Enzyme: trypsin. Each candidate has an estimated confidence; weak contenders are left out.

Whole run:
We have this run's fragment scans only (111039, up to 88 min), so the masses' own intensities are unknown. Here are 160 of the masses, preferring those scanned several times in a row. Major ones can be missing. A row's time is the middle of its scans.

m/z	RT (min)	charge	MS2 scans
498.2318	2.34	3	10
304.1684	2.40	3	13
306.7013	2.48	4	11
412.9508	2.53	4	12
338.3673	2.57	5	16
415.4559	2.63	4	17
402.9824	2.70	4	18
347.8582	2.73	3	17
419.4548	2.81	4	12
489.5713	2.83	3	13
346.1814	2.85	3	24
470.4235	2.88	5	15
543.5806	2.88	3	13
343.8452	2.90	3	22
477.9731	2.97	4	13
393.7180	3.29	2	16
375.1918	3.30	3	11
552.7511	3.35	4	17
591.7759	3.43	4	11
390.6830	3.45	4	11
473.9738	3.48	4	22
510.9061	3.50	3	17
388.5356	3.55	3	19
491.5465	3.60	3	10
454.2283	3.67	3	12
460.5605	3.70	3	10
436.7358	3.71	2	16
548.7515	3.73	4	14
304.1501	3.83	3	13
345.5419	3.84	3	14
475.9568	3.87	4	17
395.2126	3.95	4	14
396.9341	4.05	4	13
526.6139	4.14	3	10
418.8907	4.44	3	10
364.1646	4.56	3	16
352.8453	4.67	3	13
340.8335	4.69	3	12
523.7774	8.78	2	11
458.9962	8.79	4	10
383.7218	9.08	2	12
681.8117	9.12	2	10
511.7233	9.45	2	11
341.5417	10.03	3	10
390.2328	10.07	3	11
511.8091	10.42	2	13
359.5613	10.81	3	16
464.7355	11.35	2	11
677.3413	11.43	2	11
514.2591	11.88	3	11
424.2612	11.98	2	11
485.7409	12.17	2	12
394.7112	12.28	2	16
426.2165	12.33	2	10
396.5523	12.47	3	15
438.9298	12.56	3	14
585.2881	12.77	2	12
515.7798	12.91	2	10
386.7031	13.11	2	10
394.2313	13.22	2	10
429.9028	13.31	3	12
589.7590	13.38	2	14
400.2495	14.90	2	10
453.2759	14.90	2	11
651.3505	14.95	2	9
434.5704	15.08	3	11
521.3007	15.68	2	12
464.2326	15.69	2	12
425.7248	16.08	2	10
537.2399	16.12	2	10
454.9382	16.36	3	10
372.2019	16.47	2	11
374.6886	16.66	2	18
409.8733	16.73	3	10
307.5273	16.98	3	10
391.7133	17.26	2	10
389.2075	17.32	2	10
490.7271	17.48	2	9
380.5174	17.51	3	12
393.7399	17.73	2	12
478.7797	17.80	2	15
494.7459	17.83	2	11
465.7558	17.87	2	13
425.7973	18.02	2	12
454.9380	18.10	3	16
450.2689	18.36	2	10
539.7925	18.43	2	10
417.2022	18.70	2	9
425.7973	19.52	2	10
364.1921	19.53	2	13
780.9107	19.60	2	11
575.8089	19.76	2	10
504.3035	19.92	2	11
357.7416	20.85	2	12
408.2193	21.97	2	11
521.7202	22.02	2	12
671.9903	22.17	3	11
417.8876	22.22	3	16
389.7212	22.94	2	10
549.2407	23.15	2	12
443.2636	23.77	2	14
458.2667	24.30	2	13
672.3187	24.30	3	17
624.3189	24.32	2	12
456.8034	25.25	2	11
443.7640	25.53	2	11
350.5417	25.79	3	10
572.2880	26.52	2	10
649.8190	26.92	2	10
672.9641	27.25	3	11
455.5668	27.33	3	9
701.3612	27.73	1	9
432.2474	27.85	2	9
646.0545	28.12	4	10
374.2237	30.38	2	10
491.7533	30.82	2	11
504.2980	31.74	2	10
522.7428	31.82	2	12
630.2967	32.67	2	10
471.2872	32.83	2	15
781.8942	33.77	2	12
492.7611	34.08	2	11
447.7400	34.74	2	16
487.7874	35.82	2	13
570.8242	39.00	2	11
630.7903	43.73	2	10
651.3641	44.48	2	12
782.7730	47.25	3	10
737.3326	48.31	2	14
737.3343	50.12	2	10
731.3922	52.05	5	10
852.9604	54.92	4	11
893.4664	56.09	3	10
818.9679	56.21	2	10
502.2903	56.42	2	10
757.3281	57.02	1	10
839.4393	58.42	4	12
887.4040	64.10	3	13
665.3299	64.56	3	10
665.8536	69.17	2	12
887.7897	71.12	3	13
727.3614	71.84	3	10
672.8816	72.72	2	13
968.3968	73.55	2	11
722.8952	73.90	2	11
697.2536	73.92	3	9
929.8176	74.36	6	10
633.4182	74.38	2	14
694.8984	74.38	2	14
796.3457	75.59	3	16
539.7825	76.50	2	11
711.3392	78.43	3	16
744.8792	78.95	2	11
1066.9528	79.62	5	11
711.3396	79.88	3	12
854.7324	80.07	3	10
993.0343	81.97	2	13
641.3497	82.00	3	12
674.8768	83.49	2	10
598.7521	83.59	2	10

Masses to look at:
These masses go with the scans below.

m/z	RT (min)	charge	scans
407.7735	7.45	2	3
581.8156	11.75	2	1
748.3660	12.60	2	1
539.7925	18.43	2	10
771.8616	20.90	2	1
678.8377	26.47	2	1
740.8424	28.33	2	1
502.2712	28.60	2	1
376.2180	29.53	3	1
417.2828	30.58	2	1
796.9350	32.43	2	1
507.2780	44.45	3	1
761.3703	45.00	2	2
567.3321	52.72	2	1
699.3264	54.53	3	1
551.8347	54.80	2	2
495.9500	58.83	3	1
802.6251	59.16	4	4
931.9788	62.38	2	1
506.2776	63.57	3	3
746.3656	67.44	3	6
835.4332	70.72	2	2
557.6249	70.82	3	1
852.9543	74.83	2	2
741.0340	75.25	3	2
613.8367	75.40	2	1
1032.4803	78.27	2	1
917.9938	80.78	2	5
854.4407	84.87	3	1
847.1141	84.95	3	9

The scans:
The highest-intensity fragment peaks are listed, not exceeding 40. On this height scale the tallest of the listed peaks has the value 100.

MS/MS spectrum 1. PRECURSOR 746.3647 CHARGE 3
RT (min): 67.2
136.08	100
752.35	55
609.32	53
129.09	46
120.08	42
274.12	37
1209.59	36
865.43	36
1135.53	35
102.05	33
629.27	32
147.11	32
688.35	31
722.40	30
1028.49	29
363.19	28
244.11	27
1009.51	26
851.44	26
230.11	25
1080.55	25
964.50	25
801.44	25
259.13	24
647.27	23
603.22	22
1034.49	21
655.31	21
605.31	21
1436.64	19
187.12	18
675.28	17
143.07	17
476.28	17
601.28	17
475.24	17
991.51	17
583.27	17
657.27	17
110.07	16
Ions assigned: 363.19 (y_3 +TDK) | 476.28 (y_4 +L) | 605.31 (y_5 +E) | 752.35 (y_6 +M(+15.99)) | 865.43 (y_7 +I) | 1028.49 (y_8 +Y) | 609.32 (b_5) | 722.40 (b_6 +I) | 851.44 (b_7 +E) | 1009.51 (b_9 +TG) | 1080.55 (b_10 +A) | 1209.59 (b_11 +E) | 688.35 (y_6-CH4SO) | 801.44 (y_7-CH4SO) | 964.50 (y_8-CH4SO) | 230.11 (TGA internal) | 102.05 (E immonium) | 110.07 (H immonium) | 136.08 (Y immonium)
Best candidate: ILNHMIETGAEYIM(+15.99)ELTDK
Match probability: 0.99
Alternatives: none in contention

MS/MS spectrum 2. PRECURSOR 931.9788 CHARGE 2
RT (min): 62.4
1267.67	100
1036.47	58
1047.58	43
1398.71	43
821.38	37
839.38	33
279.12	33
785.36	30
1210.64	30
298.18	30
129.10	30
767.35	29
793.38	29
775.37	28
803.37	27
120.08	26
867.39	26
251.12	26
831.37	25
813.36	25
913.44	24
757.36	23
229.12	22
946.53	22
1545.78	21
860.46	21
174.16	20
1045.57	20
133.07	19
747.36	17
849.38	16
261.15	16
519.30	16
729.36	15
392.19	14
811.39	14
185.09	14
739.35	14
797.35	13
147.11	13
Ions assigned: 946.53 (y_9) | 1047.58 (y_10 +T) | 1210.64 (y_11 +Y) | 1267.67 (y_12 +G) | 1398.71 (y_13 +M) | 1545.78 (y_14 +F) | 185.09 (b_2-H2O) | 298.18 (b_3-H2O) | 120.08 (F immonium)
Best candidate: TTIFMGYTSNLISSGLR as its M+2 isotope
Match probability: 0.90
Alternatives: none in contention

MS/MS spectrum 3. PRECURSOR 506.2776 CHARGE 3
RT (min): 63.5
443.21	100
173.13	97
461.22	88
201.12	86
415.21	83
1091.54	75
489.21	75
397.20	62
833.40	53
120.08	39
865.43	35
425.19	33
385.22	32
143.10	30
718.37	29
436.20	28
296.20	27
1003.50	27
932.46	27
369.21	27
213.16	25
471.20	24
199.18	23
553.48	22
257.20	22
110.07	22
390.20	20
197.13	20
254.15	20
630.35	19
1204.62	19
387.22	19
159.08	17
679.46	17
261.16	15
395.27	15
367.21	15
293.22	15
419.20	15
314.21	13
Ions assigned: 385.22 (y_3 +HTK) | 718.37 (y_5 +FW) | 833.40 (y_6 +D) | 932.46 (y_7 +V) | 1003.50 (y_8 +A) | 201.12 (b_2 +IS) | 314.21 (b_3 +L) | 367.21 (y_3-H2O) | 296.20 (b_3-H2O) | 173.13 (a_2) | 425.19 (WHT internal) | 110.07 (H immonium) | 120.08 (F immonium)
Best candidate: ISLLSAVDFWHTK
Match probability: 0.99
Alternatives: none in contention

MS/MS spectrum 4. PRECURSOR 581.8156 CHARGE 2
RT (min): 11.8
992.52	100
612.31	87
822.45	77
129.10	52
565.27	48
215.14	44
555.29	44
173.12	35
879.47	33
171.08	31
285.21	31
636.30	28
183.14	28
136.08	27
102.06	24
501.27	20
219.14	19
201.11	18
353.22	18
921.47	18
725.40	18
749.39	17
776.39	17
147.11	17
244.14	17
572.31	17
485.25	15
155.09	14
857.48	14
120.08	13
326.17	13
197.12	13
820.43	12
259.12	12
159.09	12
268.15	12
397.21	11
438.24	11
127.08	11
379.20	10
Ions assigned: -
Best candidate: no reliable match

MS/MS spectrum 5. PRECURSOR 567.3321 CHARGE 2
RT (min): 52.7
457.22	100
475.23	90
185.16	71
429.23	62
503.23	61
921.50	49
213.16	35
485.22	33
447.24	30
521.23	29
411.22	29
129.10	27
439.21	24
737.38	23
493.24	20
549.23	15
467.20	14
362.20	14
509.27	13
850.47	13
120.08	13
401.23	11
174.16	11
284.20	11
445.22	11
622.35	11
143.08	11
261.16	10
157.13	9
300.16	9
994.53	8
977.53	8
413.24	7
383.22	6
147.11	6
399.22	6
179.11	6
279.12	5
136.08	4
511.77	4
Ions assigned: 147.11 (y_1 +K) | 261.16 (y_2 +N) | 362.20 (y_3 +T) | 509.27 (y_4 +F) | 622.35 (y_5 +I) | 737.38 (y_6 +D) | 850.47 (y_7 +I) | 921.50 (y_8 +A) | 213.16 (b_2 +LV) | 284.20 (b_3 +A) | 129.10 (y_1-H2O) | 185.16 (a_2) | 300.16 (AID internal) | 413.24 (AIDI internal) | 120.08 (F immonium)
Best candidate: LVAIDIFTNK
Match probability: 0.99
Alternatives: none in contention

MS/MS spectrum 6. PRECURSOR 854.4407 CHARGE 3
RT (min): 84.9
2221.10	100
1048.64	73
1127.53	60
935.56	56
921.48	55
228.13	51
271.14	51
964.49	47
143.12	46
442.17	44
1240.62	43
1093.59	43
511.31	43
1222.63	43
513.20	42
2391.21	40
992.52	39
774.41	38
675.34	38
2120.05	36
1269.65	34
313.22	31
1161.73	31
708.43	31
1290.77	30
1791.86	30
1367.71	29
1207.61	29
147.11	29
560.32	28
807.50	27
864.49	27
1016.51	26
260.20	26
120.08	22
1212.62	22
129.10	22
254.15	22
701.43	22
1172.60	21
Ions assigned: 147.11 (y_1 +K) | 260.20 (y_2 +L) | 701.43 (y_7) | 864.49 (y_8 +Y) | 1093.59 (y_11 +GAT) | 1222.63 (y_12 +E) | 1791.86 (y_17) | 2120.05 (y_20 +TNI) | 2221.10 (y_21 +T) | 2391.21 (y_23 +GI) | 228.13 (b_3 +VAG) | 1127.53 (b_11) | 1240.62 (b_12 +L) | 143.12 (a_2) | 1212.62 (a_12)
Best candidate: VAGITTNIGDYLVEGATYEAAVALK with a sodium ion in place of a proton (+21.982 Da) (unlocalised)
Match probability: 0.90
Alternatives: none in contention

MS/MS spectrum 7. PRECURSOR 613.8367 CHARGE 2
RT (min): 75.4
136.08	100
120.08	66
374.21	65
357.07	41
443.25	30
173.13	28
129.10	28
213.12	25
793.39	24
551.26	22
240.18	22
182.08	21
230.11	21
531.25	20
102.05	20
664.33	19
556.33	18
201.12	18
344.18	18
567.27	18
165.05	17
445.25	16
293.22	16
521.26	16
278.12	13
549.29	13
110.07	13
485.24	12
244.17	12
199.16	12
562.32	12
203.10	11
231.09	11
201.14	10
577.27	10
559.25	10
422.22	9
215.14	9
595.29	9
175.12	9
Ions assigned: 182.08 (y_1 +Y) | 344.18 (b_3 +TEL) | 443.25 (b_4 +V) | 556.33 (b_5 +L) | 203.10 (a_2) | 102.05 (E immonium) | 136.08 (Y immonium)
Best candidate: TELVLVNYIY
Match probability: 0.75
Alternatives: none in contention

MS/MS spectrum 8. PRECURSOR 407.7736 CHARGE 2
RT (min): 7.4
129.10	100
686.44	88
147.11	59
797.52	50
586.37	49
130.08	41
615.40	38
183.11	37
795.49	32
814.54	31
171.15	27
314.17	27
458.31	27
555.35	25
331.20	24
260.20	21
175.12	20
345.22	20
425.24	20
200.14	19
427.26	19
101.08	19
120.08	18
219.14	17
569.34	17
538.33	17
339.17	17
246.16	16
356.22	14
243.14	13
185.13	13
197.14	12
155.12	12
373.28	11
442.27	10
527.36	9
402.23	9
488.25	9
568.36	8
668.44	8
Ions assigned: 147.11 (y_1 +K) | 260.20 (y_2 +I) | 686.44 (y_6) | 200.14 (b_2 +KA) | 442.27 (b_4 +LE) | 555.35 (b_5 +I) | 668.44 (b_6 +I) | 129.10 (y_1-H2O) | 183.11 (b_2-NH3) | 425.24 (b_4-NH3) | 538.33 (b_5-NH3) | 527.36 (a_5) | 814.54 (parent) | 314.17 (ALE internal) | 356.22 (LEI internal) | 427.26 (ALEI internal)
Best candidate: KALEIIK
Match probability: 0.80
Alternatives: none in contention

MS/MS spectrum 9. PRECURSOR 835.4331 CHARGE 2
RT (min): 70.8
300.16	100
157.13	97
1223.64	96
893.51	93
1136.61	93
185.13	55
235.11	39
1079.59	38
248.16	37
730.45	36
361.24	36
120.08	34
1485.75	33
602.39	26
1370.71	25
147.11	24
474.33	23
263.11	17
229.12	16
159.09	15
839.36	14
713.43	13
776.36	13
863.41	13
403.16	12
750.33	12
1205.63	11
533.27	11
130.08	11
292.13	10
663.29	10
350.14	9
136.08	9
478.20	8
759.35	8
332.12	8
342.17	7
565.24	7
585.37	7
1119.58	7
Ions assigned: 147.11 (y_1 +K) | 248.16 (y_2 +T) | 361.24 (y_3 +L) | 474.33 (y_4 +I) | 602.39 (y_5 +Q) | 730.45 (y_6 +Q) | 893.51 (y_7 +Y) | 1079.59 (y_8 +W) | 1136.61 (y_9 +G) | 1223.64 (y_10 +S) | 1370.71 (y_11 +F) | 1485.75 (y_12 +D) | 185.13 (b_2 +AL) | 300.16 (b_3 +D) | 585.37 (y_5-NH3) | 1119.58 (y_9-NH3) | 1205.63 (y_10-H2O) | 759.35 (b_7-H2O) | 157.13 (a_2) | 229.12 (LD internal) | 235.11 (FS internal) | 263.11 (DF internal) | 292.13 (YQ internal) | 350.14 (DFS internal) | 533.27 (YQQI internal) | 120.08 (F immonium) | 136.08 (Y immonium)
Best candidate: ALDFSGWYQQILTK
Match probability: 0.99
Alternatives: none in contention

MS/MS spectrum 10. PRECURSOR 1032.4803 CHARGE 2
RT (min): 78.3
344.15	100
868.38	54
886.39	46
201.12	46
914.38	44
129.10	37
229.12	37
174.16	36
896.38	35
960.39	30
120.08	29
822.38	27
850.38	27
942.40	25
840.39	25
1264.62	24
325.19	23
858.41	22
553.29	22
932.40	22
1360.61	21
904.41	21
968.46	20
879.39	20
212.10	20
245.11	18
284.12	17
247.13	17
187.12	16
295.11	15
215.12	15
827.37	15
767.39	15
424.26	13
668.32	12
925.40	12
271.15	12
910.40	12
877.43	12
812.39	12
Ions assigned: 247.13 (y_2 +VE) | 229.12 (b_2 +DI) | 344.15 (b_3 +D) | 668.32 (b_6 +IPN) | 201.12 (a_2) | 325.19 (IPN internal) | 424.26 (PNLV internal) | 553.29 (PNLVE internal) | 120.08 (F immonium)
Best candidate: DIDIPNLVEGQTFEEDVE as its M+2 isotope
Match probability: 0.30
Alternatives: none in contention

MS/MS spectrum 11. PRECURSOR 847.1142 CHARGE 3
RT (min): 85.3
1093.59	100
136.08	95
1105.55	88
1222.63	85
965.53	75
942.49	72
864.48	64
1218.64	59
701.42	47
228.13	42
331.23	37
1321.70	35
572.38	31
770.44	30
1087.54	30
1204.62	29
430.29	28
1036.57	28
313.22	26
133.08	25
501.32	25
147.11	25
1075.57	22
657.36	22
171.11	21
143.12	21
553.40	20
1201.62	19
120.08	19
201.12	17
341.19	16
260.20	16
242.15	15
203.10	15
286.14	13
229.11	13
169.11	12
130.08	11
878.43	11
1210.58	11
Against scan 6, the neutral mass is about 21.98 Da lighter. Recurring here: that scan's b_3, y_1, y_2, y_7, y_8, y_11 and y_12. Moved by the same mass: that scan's b_11 to 1105.55, b_12 to 1218.64.
Ions assigned: 147.11 (y_1 +K) | 260.20 (y_2 +L) | 331.23 (y_3 +A) | 572.38 (y_6 +AAV) | 701.42 (y_7 +E) | 864.48 (y_8 +Y) | 965.53 (y_9 +T) | 1036.57 (y_10 +A) | 1093.59 (y_11 +G) | 1222.63 (y_12 +E) | 1321.70 (y_13 +V) | 171.11 (b_2 +VA) | 228.13 (b_3 +G) | 657.36 (b_7) | 770.44 (b_8 +I) | 942.49 (b_10 +GD) | 1105.55 (b_11 +Y) | 1218.64 (b_12 +L) | 130.08 (y_1-NH3) | 1075.57 (y_11-H2O) | 1204.62 (y_12-H2O) | 1087.54 (b_11-H2O) | 1201.62 (b_12-NH3) | 143.12 (a_2) | 203.10 (TT internal) | 286.14 (IGD internal) | 136.08 (Y immonium)
Best candidate: VAGITTNIGDYLVEGATYEAAVALK
Match probability: 0.99
Alternatives: none in contention

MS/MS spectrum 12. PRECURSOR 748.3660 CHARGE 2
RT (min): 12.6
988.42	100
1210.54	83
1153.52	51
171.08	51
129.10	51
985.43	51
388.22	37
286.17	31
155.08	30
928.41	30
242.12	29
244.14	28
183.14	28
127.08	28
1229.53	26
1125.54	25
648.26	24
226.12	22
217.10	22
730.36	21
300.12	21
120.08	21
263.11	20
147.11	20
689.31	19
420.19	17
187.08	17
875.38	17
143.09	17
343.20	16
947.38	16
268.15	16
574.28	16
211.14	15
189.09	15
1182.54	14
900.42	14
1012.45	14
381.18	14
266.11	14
Ions assigned: 343.20 (y_4) | 928.41 (b_10) | 985.43 (b_11 +G) | 1153.52 (b_13 +PA) | 1210.54 (b_14 +G) | 420.19 (b_9-H2O++) | 900.42 (a_10)
Best candidate: SGDRGETGPAGPAGPIG
Match probability: 0.80
Alternatives: none in contention

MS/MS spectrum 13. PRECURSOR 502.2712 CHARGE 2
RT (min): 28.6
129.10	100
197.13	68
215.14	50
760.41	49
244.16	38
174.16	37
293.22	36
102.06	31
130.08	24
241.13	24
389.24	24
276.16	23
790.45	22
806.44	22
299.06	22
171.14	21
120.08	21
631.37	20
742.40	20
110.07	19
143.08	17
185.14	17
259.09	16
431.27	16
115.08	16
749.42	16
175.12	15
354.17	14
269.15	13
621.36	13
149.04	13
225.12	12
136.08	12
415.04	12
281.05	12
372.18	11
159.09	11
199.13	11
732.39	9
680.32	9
Ions assigned: 276.16 (y_2 +EK) | 389.24 (y_3 +L) | 631.37 (y_5 +EL) | 760.41 (y_6 +E) | 372.18 (b_3 +EIE) | 742.40 (y_6-H2O) | 225.12 (b_2-H2O) | 354.17 (b_3-H2O) | 102.06 (a_1) | 215.14 (a_2)
Best candidate: EIEELLEK as its M+1 isotope
Match probability: 0.98
Alternatives: none in contention

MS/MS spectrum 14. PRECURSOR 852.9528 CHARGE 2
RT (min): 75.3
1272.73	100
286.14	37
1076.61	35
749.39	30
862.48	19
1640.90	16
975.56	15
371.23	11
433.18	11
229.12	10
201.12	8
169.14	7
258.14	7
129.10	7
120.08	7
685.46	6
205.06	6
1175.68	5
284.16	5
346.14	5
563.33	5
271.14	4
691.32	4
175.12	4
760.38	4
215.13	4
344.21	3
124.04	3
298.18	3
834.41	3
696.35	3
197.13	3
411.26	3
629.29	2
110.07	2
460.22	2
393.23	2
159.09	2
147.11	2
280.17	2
Ions assigned: 175.12 (y_1 +R) | 393.23 (y_3 +FA) | 563.33 (y_5 +AV) | 749.39 (y_7 +GE) | 862.48 (y_8 +I) | 975.56 (y_9 +L) | 1076.61 (y_10 +T) | 1175.68 (y_11 +V) | 1272.73 (y_12 +P) | 229.12 (b_2 +DL) | 286.14 (b_3 +G) | 433.18 (b_4 +M(+15.99)) | 629.29 (b_6 +PV) | 201.12 (a_2) | 197.13 (PV internal) | 205.06 (GM(+15.99) internal) | 280.17 (PVT-H2O internal) | 298.18 (PVT internal) | 411.26 (PVTL internal) | 120.08 (F immonium)
Best candidate: DLGM(+15.99)PVTLIGEAVFAR
Match probability: 0.99
Alternatives: none in contention

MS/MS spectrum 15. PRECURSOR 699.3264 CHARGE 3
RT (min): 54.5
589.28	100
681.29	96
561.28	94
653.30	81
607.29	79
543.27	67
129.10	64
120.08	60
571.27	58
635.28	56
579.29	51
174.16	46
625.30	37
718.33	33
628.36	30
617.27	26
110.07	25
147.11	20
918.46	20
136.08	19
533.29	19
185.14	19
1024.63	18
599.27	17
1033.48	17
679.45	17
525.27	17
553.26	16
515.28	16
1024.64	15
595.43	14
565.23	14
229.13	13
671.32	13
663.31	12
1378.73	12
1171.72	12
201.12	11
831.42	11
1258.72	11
Ions assigned: 147.11 (y_1 +K) | 718.33 (y_6) | 831.42 (y_7 +L) | 918.46 (y_8 +S) | 1033.48 (y_9 +D) | 129.10 (y_1-H2O) | 201.12 (y_2-NH3) | 120.08 (F immonium)
Best candidate: TALDLSEDAFDSLEENQAK
Match probability: 0.90
Alternatives: none in contention

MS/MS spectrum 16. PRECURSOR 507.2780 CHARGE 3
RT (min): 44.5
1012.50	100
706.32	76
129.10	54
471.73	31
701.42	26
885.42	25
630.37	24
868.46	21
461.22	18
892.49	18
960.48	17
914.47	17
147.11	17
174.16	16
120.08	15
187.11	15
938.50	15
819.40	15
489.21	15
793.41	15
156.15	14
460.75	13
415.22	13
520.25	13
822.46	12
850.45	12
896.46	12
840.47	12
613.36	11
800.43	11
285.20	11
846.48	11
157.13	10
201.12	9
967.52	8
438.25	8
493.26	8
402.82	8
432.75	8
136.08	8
Ions assigned: 147.11 (y_1 +K) | 701.42 (y_6) | 520.25 (b_4) | 706.32 (b_6 +AD) | 819.40 (b_7 +L) | 129.10 (y_1-H2O) | 613.36 (y_5-NH3) | 120.08 (F immonium)
Best candidate: SRFEADLAQEILK
Match probability: 0.90
Alternatives: none in contention

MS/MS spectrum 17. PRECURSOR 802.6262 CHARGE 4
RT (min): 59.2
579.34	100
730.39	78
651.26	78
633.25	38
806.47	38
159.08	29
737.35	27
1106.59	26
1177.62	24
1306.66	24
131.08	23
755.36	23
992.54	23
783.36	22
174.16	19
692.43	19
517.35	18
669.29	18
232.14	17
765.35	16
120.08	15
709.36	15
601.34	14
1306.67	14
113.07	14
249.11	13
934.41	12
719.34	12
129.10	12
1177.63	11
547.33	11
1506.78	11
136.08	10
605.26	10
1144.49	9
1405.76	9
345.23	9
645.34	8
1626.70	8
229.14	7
Ions assigned: 232.14 (y_2 +GR) | 345.23 (y_3 +L) | 579.34 (y_5 +PH) | 692.43 (y_6 +L) | 806.47 (y_7 +N) | 992.54 (y_8 +W) | 1106.59 (y_9 +N) | 1177.62 (y_10 +A) | 1306.66 (y_11 +E) | 1506.78 (y_13 +TV) | 131.08 (a_2) | 120.08 (F immonium) | 136.08 (Y immonium)
Best candidate: GTSDDTFYDHYSQLATVEANWNLPHLGR
Match probability: 0.90
Alternatives: none in contention

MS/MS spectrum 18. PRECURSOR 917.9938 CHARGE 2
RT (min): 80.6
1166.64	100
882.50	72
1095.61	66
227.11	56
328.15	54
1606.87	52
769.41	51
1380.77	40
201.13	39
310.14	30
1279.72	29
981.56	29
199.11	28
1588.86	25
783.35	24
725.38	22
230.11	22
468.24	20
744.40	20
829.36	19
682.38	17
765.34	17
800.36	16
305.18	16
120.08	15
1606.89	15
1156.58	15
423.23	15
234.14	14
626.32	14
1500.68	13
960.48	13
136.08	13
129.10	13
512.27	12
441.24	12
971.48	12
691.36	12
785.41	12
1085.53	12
Ions assigned: 234.14 (y_2 +SK) | 305.18 (y_3 +A) | 468.24 (y_4 +Y) | 682.38 (y_6 +TL) | 769.41 (y_7 +S) | 882.50 (y_8 +I) | 981.56 (y_9 +V) | 1095.61 (y_10 +N) | 1166.64 (y_11 +A) | 1279.72 (y_12 +I) | 1380.77 (y_13 +T) | 1606.87 (y_15 +PE) | 129.10 (y_1-H2O) | 1588.86 (y_15-H2O) | 201.13 (a_2) | 310.14 (PET-H2O internal) | 328.15 (PET internal) | 441.24 (PETI internal) | 512.27 (PETIA internal) | 626.32 (PETIAN internal) | 136.08 (Y immonium)
Best candidate: EVPETIANVISTLYASK
Match probability: 0.99
Alternatives: none in contention

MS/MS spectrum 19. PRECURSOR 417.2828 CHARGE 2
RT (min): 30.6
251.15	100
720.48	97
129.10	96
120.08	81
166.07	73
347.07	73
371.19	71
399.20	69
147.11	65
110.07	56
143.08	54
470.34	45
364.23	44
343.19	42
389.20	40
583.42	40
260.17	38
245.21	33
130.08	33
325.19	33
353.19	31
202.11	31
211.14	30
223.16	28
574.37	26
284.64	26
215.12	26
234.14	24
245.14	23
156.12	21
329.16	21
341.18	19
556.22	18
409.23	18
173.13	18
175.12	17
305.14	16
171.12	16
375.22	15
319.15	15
Ions assigned: 147.11 (y_1 +K) | 470.34 (y_4 +PII) | 583.42 (y_5 +L) | 720.48 (y_6 +H) | 251.15 (b_2 +IH) | 364.23 (b_3 +L) | 574.37 (b_5 +PI) | 129.10 (y_1-H2O) | 223.16 (a_2) | 110.07 (H immonium)
Best candidate: IHLPIIK
Match probability: 0.99
Alternatives: none in contention

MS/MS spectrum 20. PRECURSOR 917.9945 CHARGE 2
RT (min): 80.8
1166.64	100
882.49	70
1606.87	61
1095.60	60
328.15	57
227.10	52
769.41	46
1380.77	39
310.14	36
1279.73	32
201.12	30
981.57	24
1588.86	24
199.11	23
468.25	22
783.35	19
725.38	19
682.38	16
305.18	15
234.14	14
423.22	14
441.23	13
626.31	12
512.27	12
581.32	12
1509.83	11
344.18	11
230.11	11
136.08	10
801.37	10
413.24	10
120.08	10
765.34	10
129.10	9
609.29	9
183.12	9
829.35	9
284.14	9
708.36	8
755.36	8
The same precursor as scan 18 and at about the same time. Shared peaks include that scan's y_7, y_8, y_9, y_10, y_11, y_12, y_13 and y_15.
Ions assigned: 234.14 (y_2 +SK) | 305.18 (y_3 +A) | 468.25 (y_4 +Y) | 581.32 (y_5 +L) | 682.38 (y_6 +T) | 769.41 (y_7 +S) | 882.49 (y_8 +I) | 981.57 (y_9 +V) | 1095.60 (y_10 +N) | 1166.64 (y_11 +A) | 1279.73 (y_12 +I) | 1380.77 (y_13 +T) | 1509.83 (y_14 +E) | 1606.87 (y_15 +P) | 1588.86 (y_15-H2O) | 201.12 (a_2) | 199.11 (PE-CO internal) | 227.10 (PE internal) | 310.14 (PET-H2O internal) | 328.15 (PET internal) | 344.18 (ETI internal) | 441.23 (PETI internal) | 512.27 (PETIA internal) | 626.31 (PETIAN internal) | 136.08 (Y immonium)
Best candidate: EVPETIANVISTLYASK
Match probability: 0.99
Alternatives: none in contention

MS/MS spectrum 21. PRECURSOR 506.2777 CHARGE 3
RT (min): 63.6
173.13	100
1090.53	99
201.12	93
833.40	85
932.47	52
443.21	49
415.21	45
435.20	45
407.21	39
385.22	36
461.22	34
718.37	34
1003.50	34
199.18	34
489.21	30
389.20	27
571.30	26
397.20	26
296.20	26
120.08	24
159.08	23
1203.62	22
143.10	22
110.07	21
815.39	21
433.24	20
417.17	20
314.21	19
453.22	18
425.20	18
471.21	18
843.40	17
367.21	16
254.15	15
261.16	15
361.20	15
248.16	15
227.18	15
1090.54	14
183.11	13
Same precursor as scan 3 and at about the same time. The peaks in common include that scan's b_2, b_3, y_3, y_5, y_6, y_7 and y_8.
Ions assigned: 248.16 (y_2 +TK) | 385.22 (y_3 +H) | 571.30 (y_4 +W) | 718.37 (y_5 +F) | 833.40 (y_6 +D) | 932.47 (y_7 +V) | 1003.50 (y_8 +A) | 1090.53 (y_9 +S) | 1203.62 (y_10 +L) | 201.12 (b_2 +IS) | 314.21 (b_3 +L) | 367.21 (y_3-H2O) | 815.39 (y_6-H2O) | 183.11 (b_2-H2O) | 296.20 (b_3-H2O) | 173.13 (a_2) | 199.18 (LL-CO internal) | 227.18 (LL internal) | 425.20 (WHT internal) | 110.07 (H immonium) | 120.08 (F immonium)
Best candidate: ISLLSAVDFWHTK
Match probability: 0.99
Alternatives: none in contention

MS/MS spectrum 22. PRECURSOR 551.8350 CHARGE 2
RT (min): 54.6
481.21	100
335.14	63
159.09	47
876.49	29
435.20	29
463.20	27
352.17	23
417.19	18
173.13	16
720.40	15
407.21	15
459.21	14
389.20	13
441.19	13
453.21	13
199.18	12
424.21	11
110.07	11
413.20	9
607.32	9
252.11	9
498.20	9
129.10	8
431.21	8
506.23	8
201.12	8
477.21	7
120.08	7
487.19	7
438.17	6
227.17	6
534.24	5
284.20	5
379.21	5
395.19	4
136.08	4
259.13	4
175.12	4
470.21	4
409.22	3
Ions assigned: 175.12 (y_1 +R) | 607.32 (y_5) | 720.40 (y_6 +I) | 876.49 (y_8 +GV) | 227.17 (b_2 +IL) | 284.20 (b_3 +G) | 199.18 (a_2) | 120.08 (F immonium)
Best candidate: ILGVIGFEVR
Match probability: 0.85
Alternatives: none in contention

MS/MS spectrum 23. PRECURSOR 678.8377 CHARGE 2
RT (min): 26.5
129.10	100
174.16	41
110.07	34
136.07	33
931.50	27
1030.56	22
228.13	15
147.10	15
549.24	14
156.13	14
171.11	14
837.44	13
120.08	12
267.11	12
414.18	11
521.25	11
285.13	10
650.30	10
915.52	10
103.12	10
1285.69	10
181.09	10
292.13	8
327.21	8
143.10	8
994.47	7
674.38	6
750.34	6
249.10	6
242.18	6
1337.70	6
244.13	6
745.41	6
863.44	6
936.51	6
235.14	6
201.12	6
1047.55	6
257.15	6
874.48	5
Ions assigned: 750.34 (y_8) | 863.44 (y_9 +I) | 994.47 (y_10 +M) | 235.14 (a_2) | 136.07 (Y immonium)
Best candidate: YVVMIDAGSTGSR as its M+1 isotope
Match probability: 0.70
Alternatives: none in contention

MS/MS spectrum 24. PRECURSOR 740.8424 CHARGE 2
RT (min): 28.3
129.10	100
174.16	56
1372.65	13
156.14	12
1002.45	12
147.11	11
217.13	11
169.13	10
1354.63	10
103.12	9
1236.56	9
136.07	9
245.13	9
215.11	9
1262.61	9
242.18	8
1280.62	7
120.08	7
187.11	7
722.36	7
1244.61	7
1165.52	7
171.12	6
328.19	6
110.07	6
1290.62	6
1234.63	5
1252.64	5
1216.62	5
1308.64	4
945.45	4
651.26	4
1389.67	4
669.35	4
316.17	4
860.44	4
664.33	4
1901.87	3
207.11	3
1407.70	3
Ions assigned: 945.45 (y_8) | 1002.45 (y_9 +G) | 1165.52 (y_10 +Y) | 1236.56 (y_11 +A) | 245.13 (b_2 +LM) | 316.17 (b_3 +A) | 129.10 (y_1-H2O) | 217.13 (a_2) | 136.07 (Y immonium)
Best candidate: LMAYGGNYDSYVK
Match probability: 0.90
Alternatives: none in contention

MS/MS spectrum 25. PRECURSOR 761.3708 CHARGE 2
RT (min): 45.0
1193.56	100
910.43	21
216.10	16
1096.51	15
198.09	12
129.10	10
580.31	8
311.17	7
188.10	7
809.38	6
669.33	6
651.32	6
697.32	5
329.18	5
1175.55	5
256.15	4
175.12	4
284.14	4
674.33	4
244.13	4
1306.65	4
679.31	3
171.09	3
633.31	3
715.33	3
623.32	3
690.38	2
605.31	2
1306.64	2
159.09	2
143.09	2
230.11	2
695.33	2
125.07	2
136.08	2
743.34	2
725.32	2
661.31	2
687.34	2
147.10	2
Ions assigned: 175.12 (y_1 +R) | 580.31 (y_4 +YLE) | 695.33 (y_5 +D) | 809.38 (y_6 +N) | 910.43 (y_7 +T) | 1096.51 (y_8 +W) | 1193.56 (y_9 +P) | 1306.65 (y_10 +L) | 216.10 (b_2 +NT) | 329.18 (b_3 +L) | 1175.55 (y_9-H2O) | 198.09 (b_2-H2O) | 311.17 (b_3-H2O) | 188.10 (a_2) | 256.15 (PW-CO internal) | 284.14 (PW internal) | 136.08 (Y immonium)
Best candidate: NTLPWTNDYLER
Match probability: 0.99
Alternatives: none in contention

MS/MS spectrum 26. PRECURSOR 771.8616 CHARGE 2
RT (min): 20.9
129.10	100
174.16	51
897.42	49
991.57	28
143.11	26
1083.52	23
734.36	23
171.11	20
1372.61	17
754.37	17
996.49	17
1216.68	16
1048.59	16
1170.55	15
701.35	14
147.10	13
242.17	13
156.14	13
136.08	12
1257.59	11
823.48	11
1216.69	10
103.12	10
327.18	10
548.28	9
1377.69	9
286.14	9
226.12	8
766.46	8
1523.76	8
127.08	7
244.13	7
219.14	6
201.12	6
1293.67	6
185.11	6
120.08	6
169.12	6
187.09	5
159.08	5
Ions assigned: 548.28 (y_5) | 734.36 (y_6 +W) | 897.42 (y_7 +Y) | 996.49 (y_8 +V) | 1083.52 (y_9 +S) | 1170.55 (y_10 +S) | 1257.59 (y_11 +S) | 1372.61 (y_12 +D) | 171.11 (b_2 +AV) | 136.08 (Y immonium)
Best candidate: AVDSSSVYWNASTR
Match probability: 0.99
Alternatives: none in contention

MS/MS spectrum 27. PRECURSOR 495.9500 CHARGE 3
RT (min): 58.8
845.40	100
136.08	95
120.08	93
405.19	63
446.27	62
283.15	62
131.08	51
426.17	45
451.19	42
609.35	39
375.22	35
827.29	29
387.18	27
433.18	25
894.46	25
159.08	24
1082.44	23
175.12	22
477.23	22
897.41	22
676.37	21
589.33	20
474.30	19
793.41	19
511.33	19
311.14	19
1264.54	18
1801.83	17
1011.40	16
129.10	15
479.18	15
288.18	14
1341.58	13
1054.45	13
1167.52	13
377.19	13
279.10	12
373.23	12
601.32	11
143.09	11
Ions assigned: 175.12 (y_1 +R) | 474.30 (y_4 +VLS) | 589.33 (y_5 +D)
Best candidate: IPIVADLSSDVLSR as its M+1 isotope
Match probability: 0.90
Alternatives: none in contention

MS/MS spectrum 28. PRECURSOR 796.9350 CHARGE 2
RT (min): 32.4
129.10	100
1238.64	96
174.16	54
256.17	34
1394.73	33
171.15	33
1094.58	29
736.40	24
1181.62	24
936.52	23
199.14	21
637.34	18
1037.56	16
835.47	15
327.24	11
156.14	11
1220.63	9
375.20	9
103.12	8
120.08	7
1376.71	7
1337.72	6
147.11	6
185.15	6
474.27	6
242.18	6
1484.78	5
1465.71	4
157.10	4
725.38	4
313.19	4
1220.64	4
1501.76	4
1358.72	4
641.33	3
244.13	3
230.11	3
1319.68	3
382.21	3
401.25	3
Ions assigned: 375.20 (y_3 +AER) | 474.27 (y_4 +V) | 637.34 (y_5 +Y) | 736.40 (y_6 +V) | 835.47 (y_7 +V) | 936.52 (y_8 +T) | 1037.56 (y_9 +T) | 1094.58 (y_10 +G) | 1181.62 (y_11 +S) | 1238.64 (y_12 +G) | 1337.72 (y_13 +V) | 1394.73 (y_14 +G) | 256.17 (b_3 +VVG) | 1220.63 (y_12-H2O) | 1376.71 (y_14-H2O) | 129.10 (VG-CO internal) | 157.10 (VG internal) | 244.13 (VGS internal) | 313.19 (VGVG internal)
Best candidate: VVGVGSGTTVVYVAER
Match probability: 0.99
Alternatives: none in contention

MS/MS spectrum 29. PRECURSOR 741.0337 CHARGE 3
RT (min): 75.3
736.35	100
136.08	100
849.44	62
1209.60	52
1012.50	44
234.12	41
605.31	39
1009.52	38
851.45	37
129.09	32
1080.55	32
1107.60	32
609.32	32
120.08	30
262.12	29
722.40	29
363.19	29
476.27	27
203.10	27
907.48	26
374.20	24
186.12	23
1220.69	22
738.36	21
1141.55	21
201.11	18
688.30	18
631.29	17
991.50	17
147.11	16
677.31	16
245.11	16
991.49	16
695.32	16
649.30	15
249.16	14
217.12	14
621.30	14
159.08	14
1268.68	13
Compared with scan 1, this peptide measures about 15.99 Da lighter. Shared peaks include that scan's b_6, b_7, b_9, b_10, b_11, y_3, y_4 and y_5. Moved by the same mass: that scan's y_6 to 736.35, y_7 to 849.44, y_8 to 1012.50.
Ions assigned: 147.11 (y_1 +K) | 363.19 (y_3 +TD) | 476.27 (y_4 +L) | 605.31 (y_5 +E) | 736.35 (y_6 +M) | 849.44 (y_7 +I) | 1012.50 (y_8 +Y) | 1141.55 (y_9 +E) | 609.32 (b_5) | 722.40 (b_6 +I) | 851.45 (b_7 +E) | 1009.52 (b_9 +TG) | 1080.55 (b_10 +A) | 1209.60 (b_11 +E) | 245.11 (y_2-NH3) | 991.50 (b_9-H2O) | 159.08 (TG internal) | 136.08 (Y immonium)
Best candidate: ILNHMIETGAEYIMELTDK
Match probability: 0.99
Alternatives: none in contention

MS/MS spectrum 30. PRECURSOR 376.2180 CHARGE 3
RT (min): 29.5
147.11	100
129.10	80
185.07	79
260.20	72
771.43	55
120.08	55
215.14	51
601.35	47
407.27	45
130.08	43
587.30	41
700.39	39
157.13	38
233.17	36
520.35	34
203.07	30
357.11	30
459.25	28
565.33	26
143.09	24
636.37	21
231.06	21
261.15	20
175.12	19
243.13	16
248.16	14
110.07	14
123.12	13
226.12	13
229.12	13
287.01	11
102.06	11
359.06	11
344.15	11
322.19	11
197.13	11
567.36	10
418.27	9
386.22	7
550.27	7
Ions assigned: 175.12 (y_1 +R) | 322.19 (y_2 +F) | 459.25 (y_3 +H) | 587.30 (y_4 +Q) | 700.39 (y_5 +I) | 771.43 (y_6 +A) | 386.22 (y_6++) | 243.13 (b_2 +LE) | 215.14 (a_2) | 102.06 (E immonium) | 110.07 (H immonium) | 120.08 (F immonium)
Best candidate: LEIAIQHFR
Match probability: 0.99
Alternatives: none in contention

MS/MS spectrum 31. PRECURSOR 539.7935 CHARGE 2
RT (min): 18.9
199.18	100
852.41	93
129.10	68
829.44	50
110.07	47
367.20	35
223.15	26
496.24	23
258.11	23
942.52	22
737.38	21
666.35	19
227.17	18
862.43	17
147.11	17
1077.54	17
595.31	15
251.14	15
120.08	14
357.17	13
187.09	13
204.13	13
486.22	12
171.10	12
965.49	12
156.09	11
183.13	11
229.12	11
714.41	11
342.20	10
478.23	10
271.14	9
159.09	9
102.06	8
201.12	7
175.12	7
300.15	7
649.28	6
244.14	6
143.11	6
Ions assigned: 204.13 (y_2 +GK) | 367.20 (y_3 +Y) | 496.24 (y_4 +E) | 595.31 (y_5 +V) | 666.35 (y_6 +A) | 737.38 (y_7 +A) | 852.41 (y_8 +D) | 965.49 (y_9 +I) | 342.20 (b_3 +LID) | 129.10 (y_1-H2O) | 478.23 (y_4-H2O) | 199.18 (a_2) | 300.15 (IDA internal) | 357.17 (DAAV internal) | 102.06 (E immonium)
Best candidate: LIDAAVEYGK
Match probability: 0.99
Alternatives: none in contention

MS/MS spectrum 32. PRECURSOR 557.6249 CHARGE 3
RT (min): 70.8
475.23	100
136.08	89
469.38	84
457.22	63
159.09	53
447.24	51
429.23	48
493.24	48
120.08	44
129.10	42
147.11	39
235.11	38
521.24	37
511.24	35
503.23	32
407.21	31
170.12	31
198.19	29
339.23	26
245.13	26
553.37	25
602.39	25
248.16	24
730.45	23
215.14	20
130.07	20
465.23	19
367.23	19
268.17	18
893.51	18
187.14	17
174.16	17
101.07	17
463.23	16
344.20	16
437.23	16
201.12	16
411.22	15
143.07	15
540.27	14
Ions assigned: 248.16 (y_2 +TK) | 602.39 (y_5 +QIL) | 730.45 (y_6 +Q) | 893.51 (y_7 +Y) | 129.10 (y_1-H2O) | 101.07 (Q immonium) | 120.08 (F immonium) | 136.08 (Y immonium)
Best candidate: ALDFSGWYQQILTK as its M+1 isotope
Match probability: 0.80
Alternatives: none in contention

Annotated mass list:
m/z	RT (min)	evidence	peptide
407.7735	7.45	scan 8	KALEIIK (uncertain)
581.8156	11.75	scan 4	unknown
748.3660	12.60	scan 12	SGDRGETGPAGPAGPIG (uncertain)
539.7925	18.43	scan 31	LIDAAVEYGK
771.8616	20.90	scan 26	AVDSSSVYWNASTR
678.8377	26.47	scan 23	YVVMIDAGSTGSR as its M+1 isotope (uncertain)
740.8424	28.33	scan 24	LMAYGGNYDSYVK
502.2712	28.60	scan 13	EIEELLEK as its M+1 isotope
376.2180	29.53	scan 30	LEIAIQHFR
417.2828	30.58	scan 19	IHLPIIK
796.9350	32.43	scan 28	VVGVGSGTTVVYVAER
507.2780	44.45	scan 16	SRFEADLAQEILK
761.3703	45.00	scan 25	NTLPWTNDYLER
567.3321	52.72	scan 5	LVAIDIFTNK
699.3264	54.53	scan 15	TALDLSEDAFDSLEENQAK
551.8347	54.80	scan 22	ILGVIGFEVR
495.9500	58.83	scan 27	IPIVADLSSDVLSR as its M+1 isotope
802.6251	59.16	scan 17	GTSDDTFYDHYSQLATVEANWNLPHLGR
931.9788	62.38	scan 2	TTIFMGYTSNLISSGLR as its M+2 isotope
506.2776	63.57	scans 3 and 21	ISLLSAVDFWHTK
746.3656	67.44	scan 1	ILNHMIETGAEYIM(+15.99)ELTDK
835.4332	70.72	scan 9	ALDFSGWYQQILTK
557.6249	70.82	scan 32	ALDFSGWYQQILTK as its M+1 isotope (uncertain)
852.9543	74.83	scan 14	DLGM(+15.99)PVTLIGEAVFAR
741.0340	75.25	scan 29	ILNHMIETGAEYIMELTDK
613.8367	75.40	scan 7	TELVLVNYIY (uncertain)
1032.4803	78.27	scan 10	DIDIPNLVEGQTFEEDVE as its M+2 isotope (only a guess)
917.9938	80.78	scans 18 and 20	EVPETIANVISTLYASK
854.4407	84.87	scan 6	VAGITTNIGDYLVEGATYEAAVALK and a sodium ion in place of a proton (+21.982 Da), position not fixed by the fragments
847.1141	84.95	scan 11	VAGITTNIGDYLVEGATYEAAVALK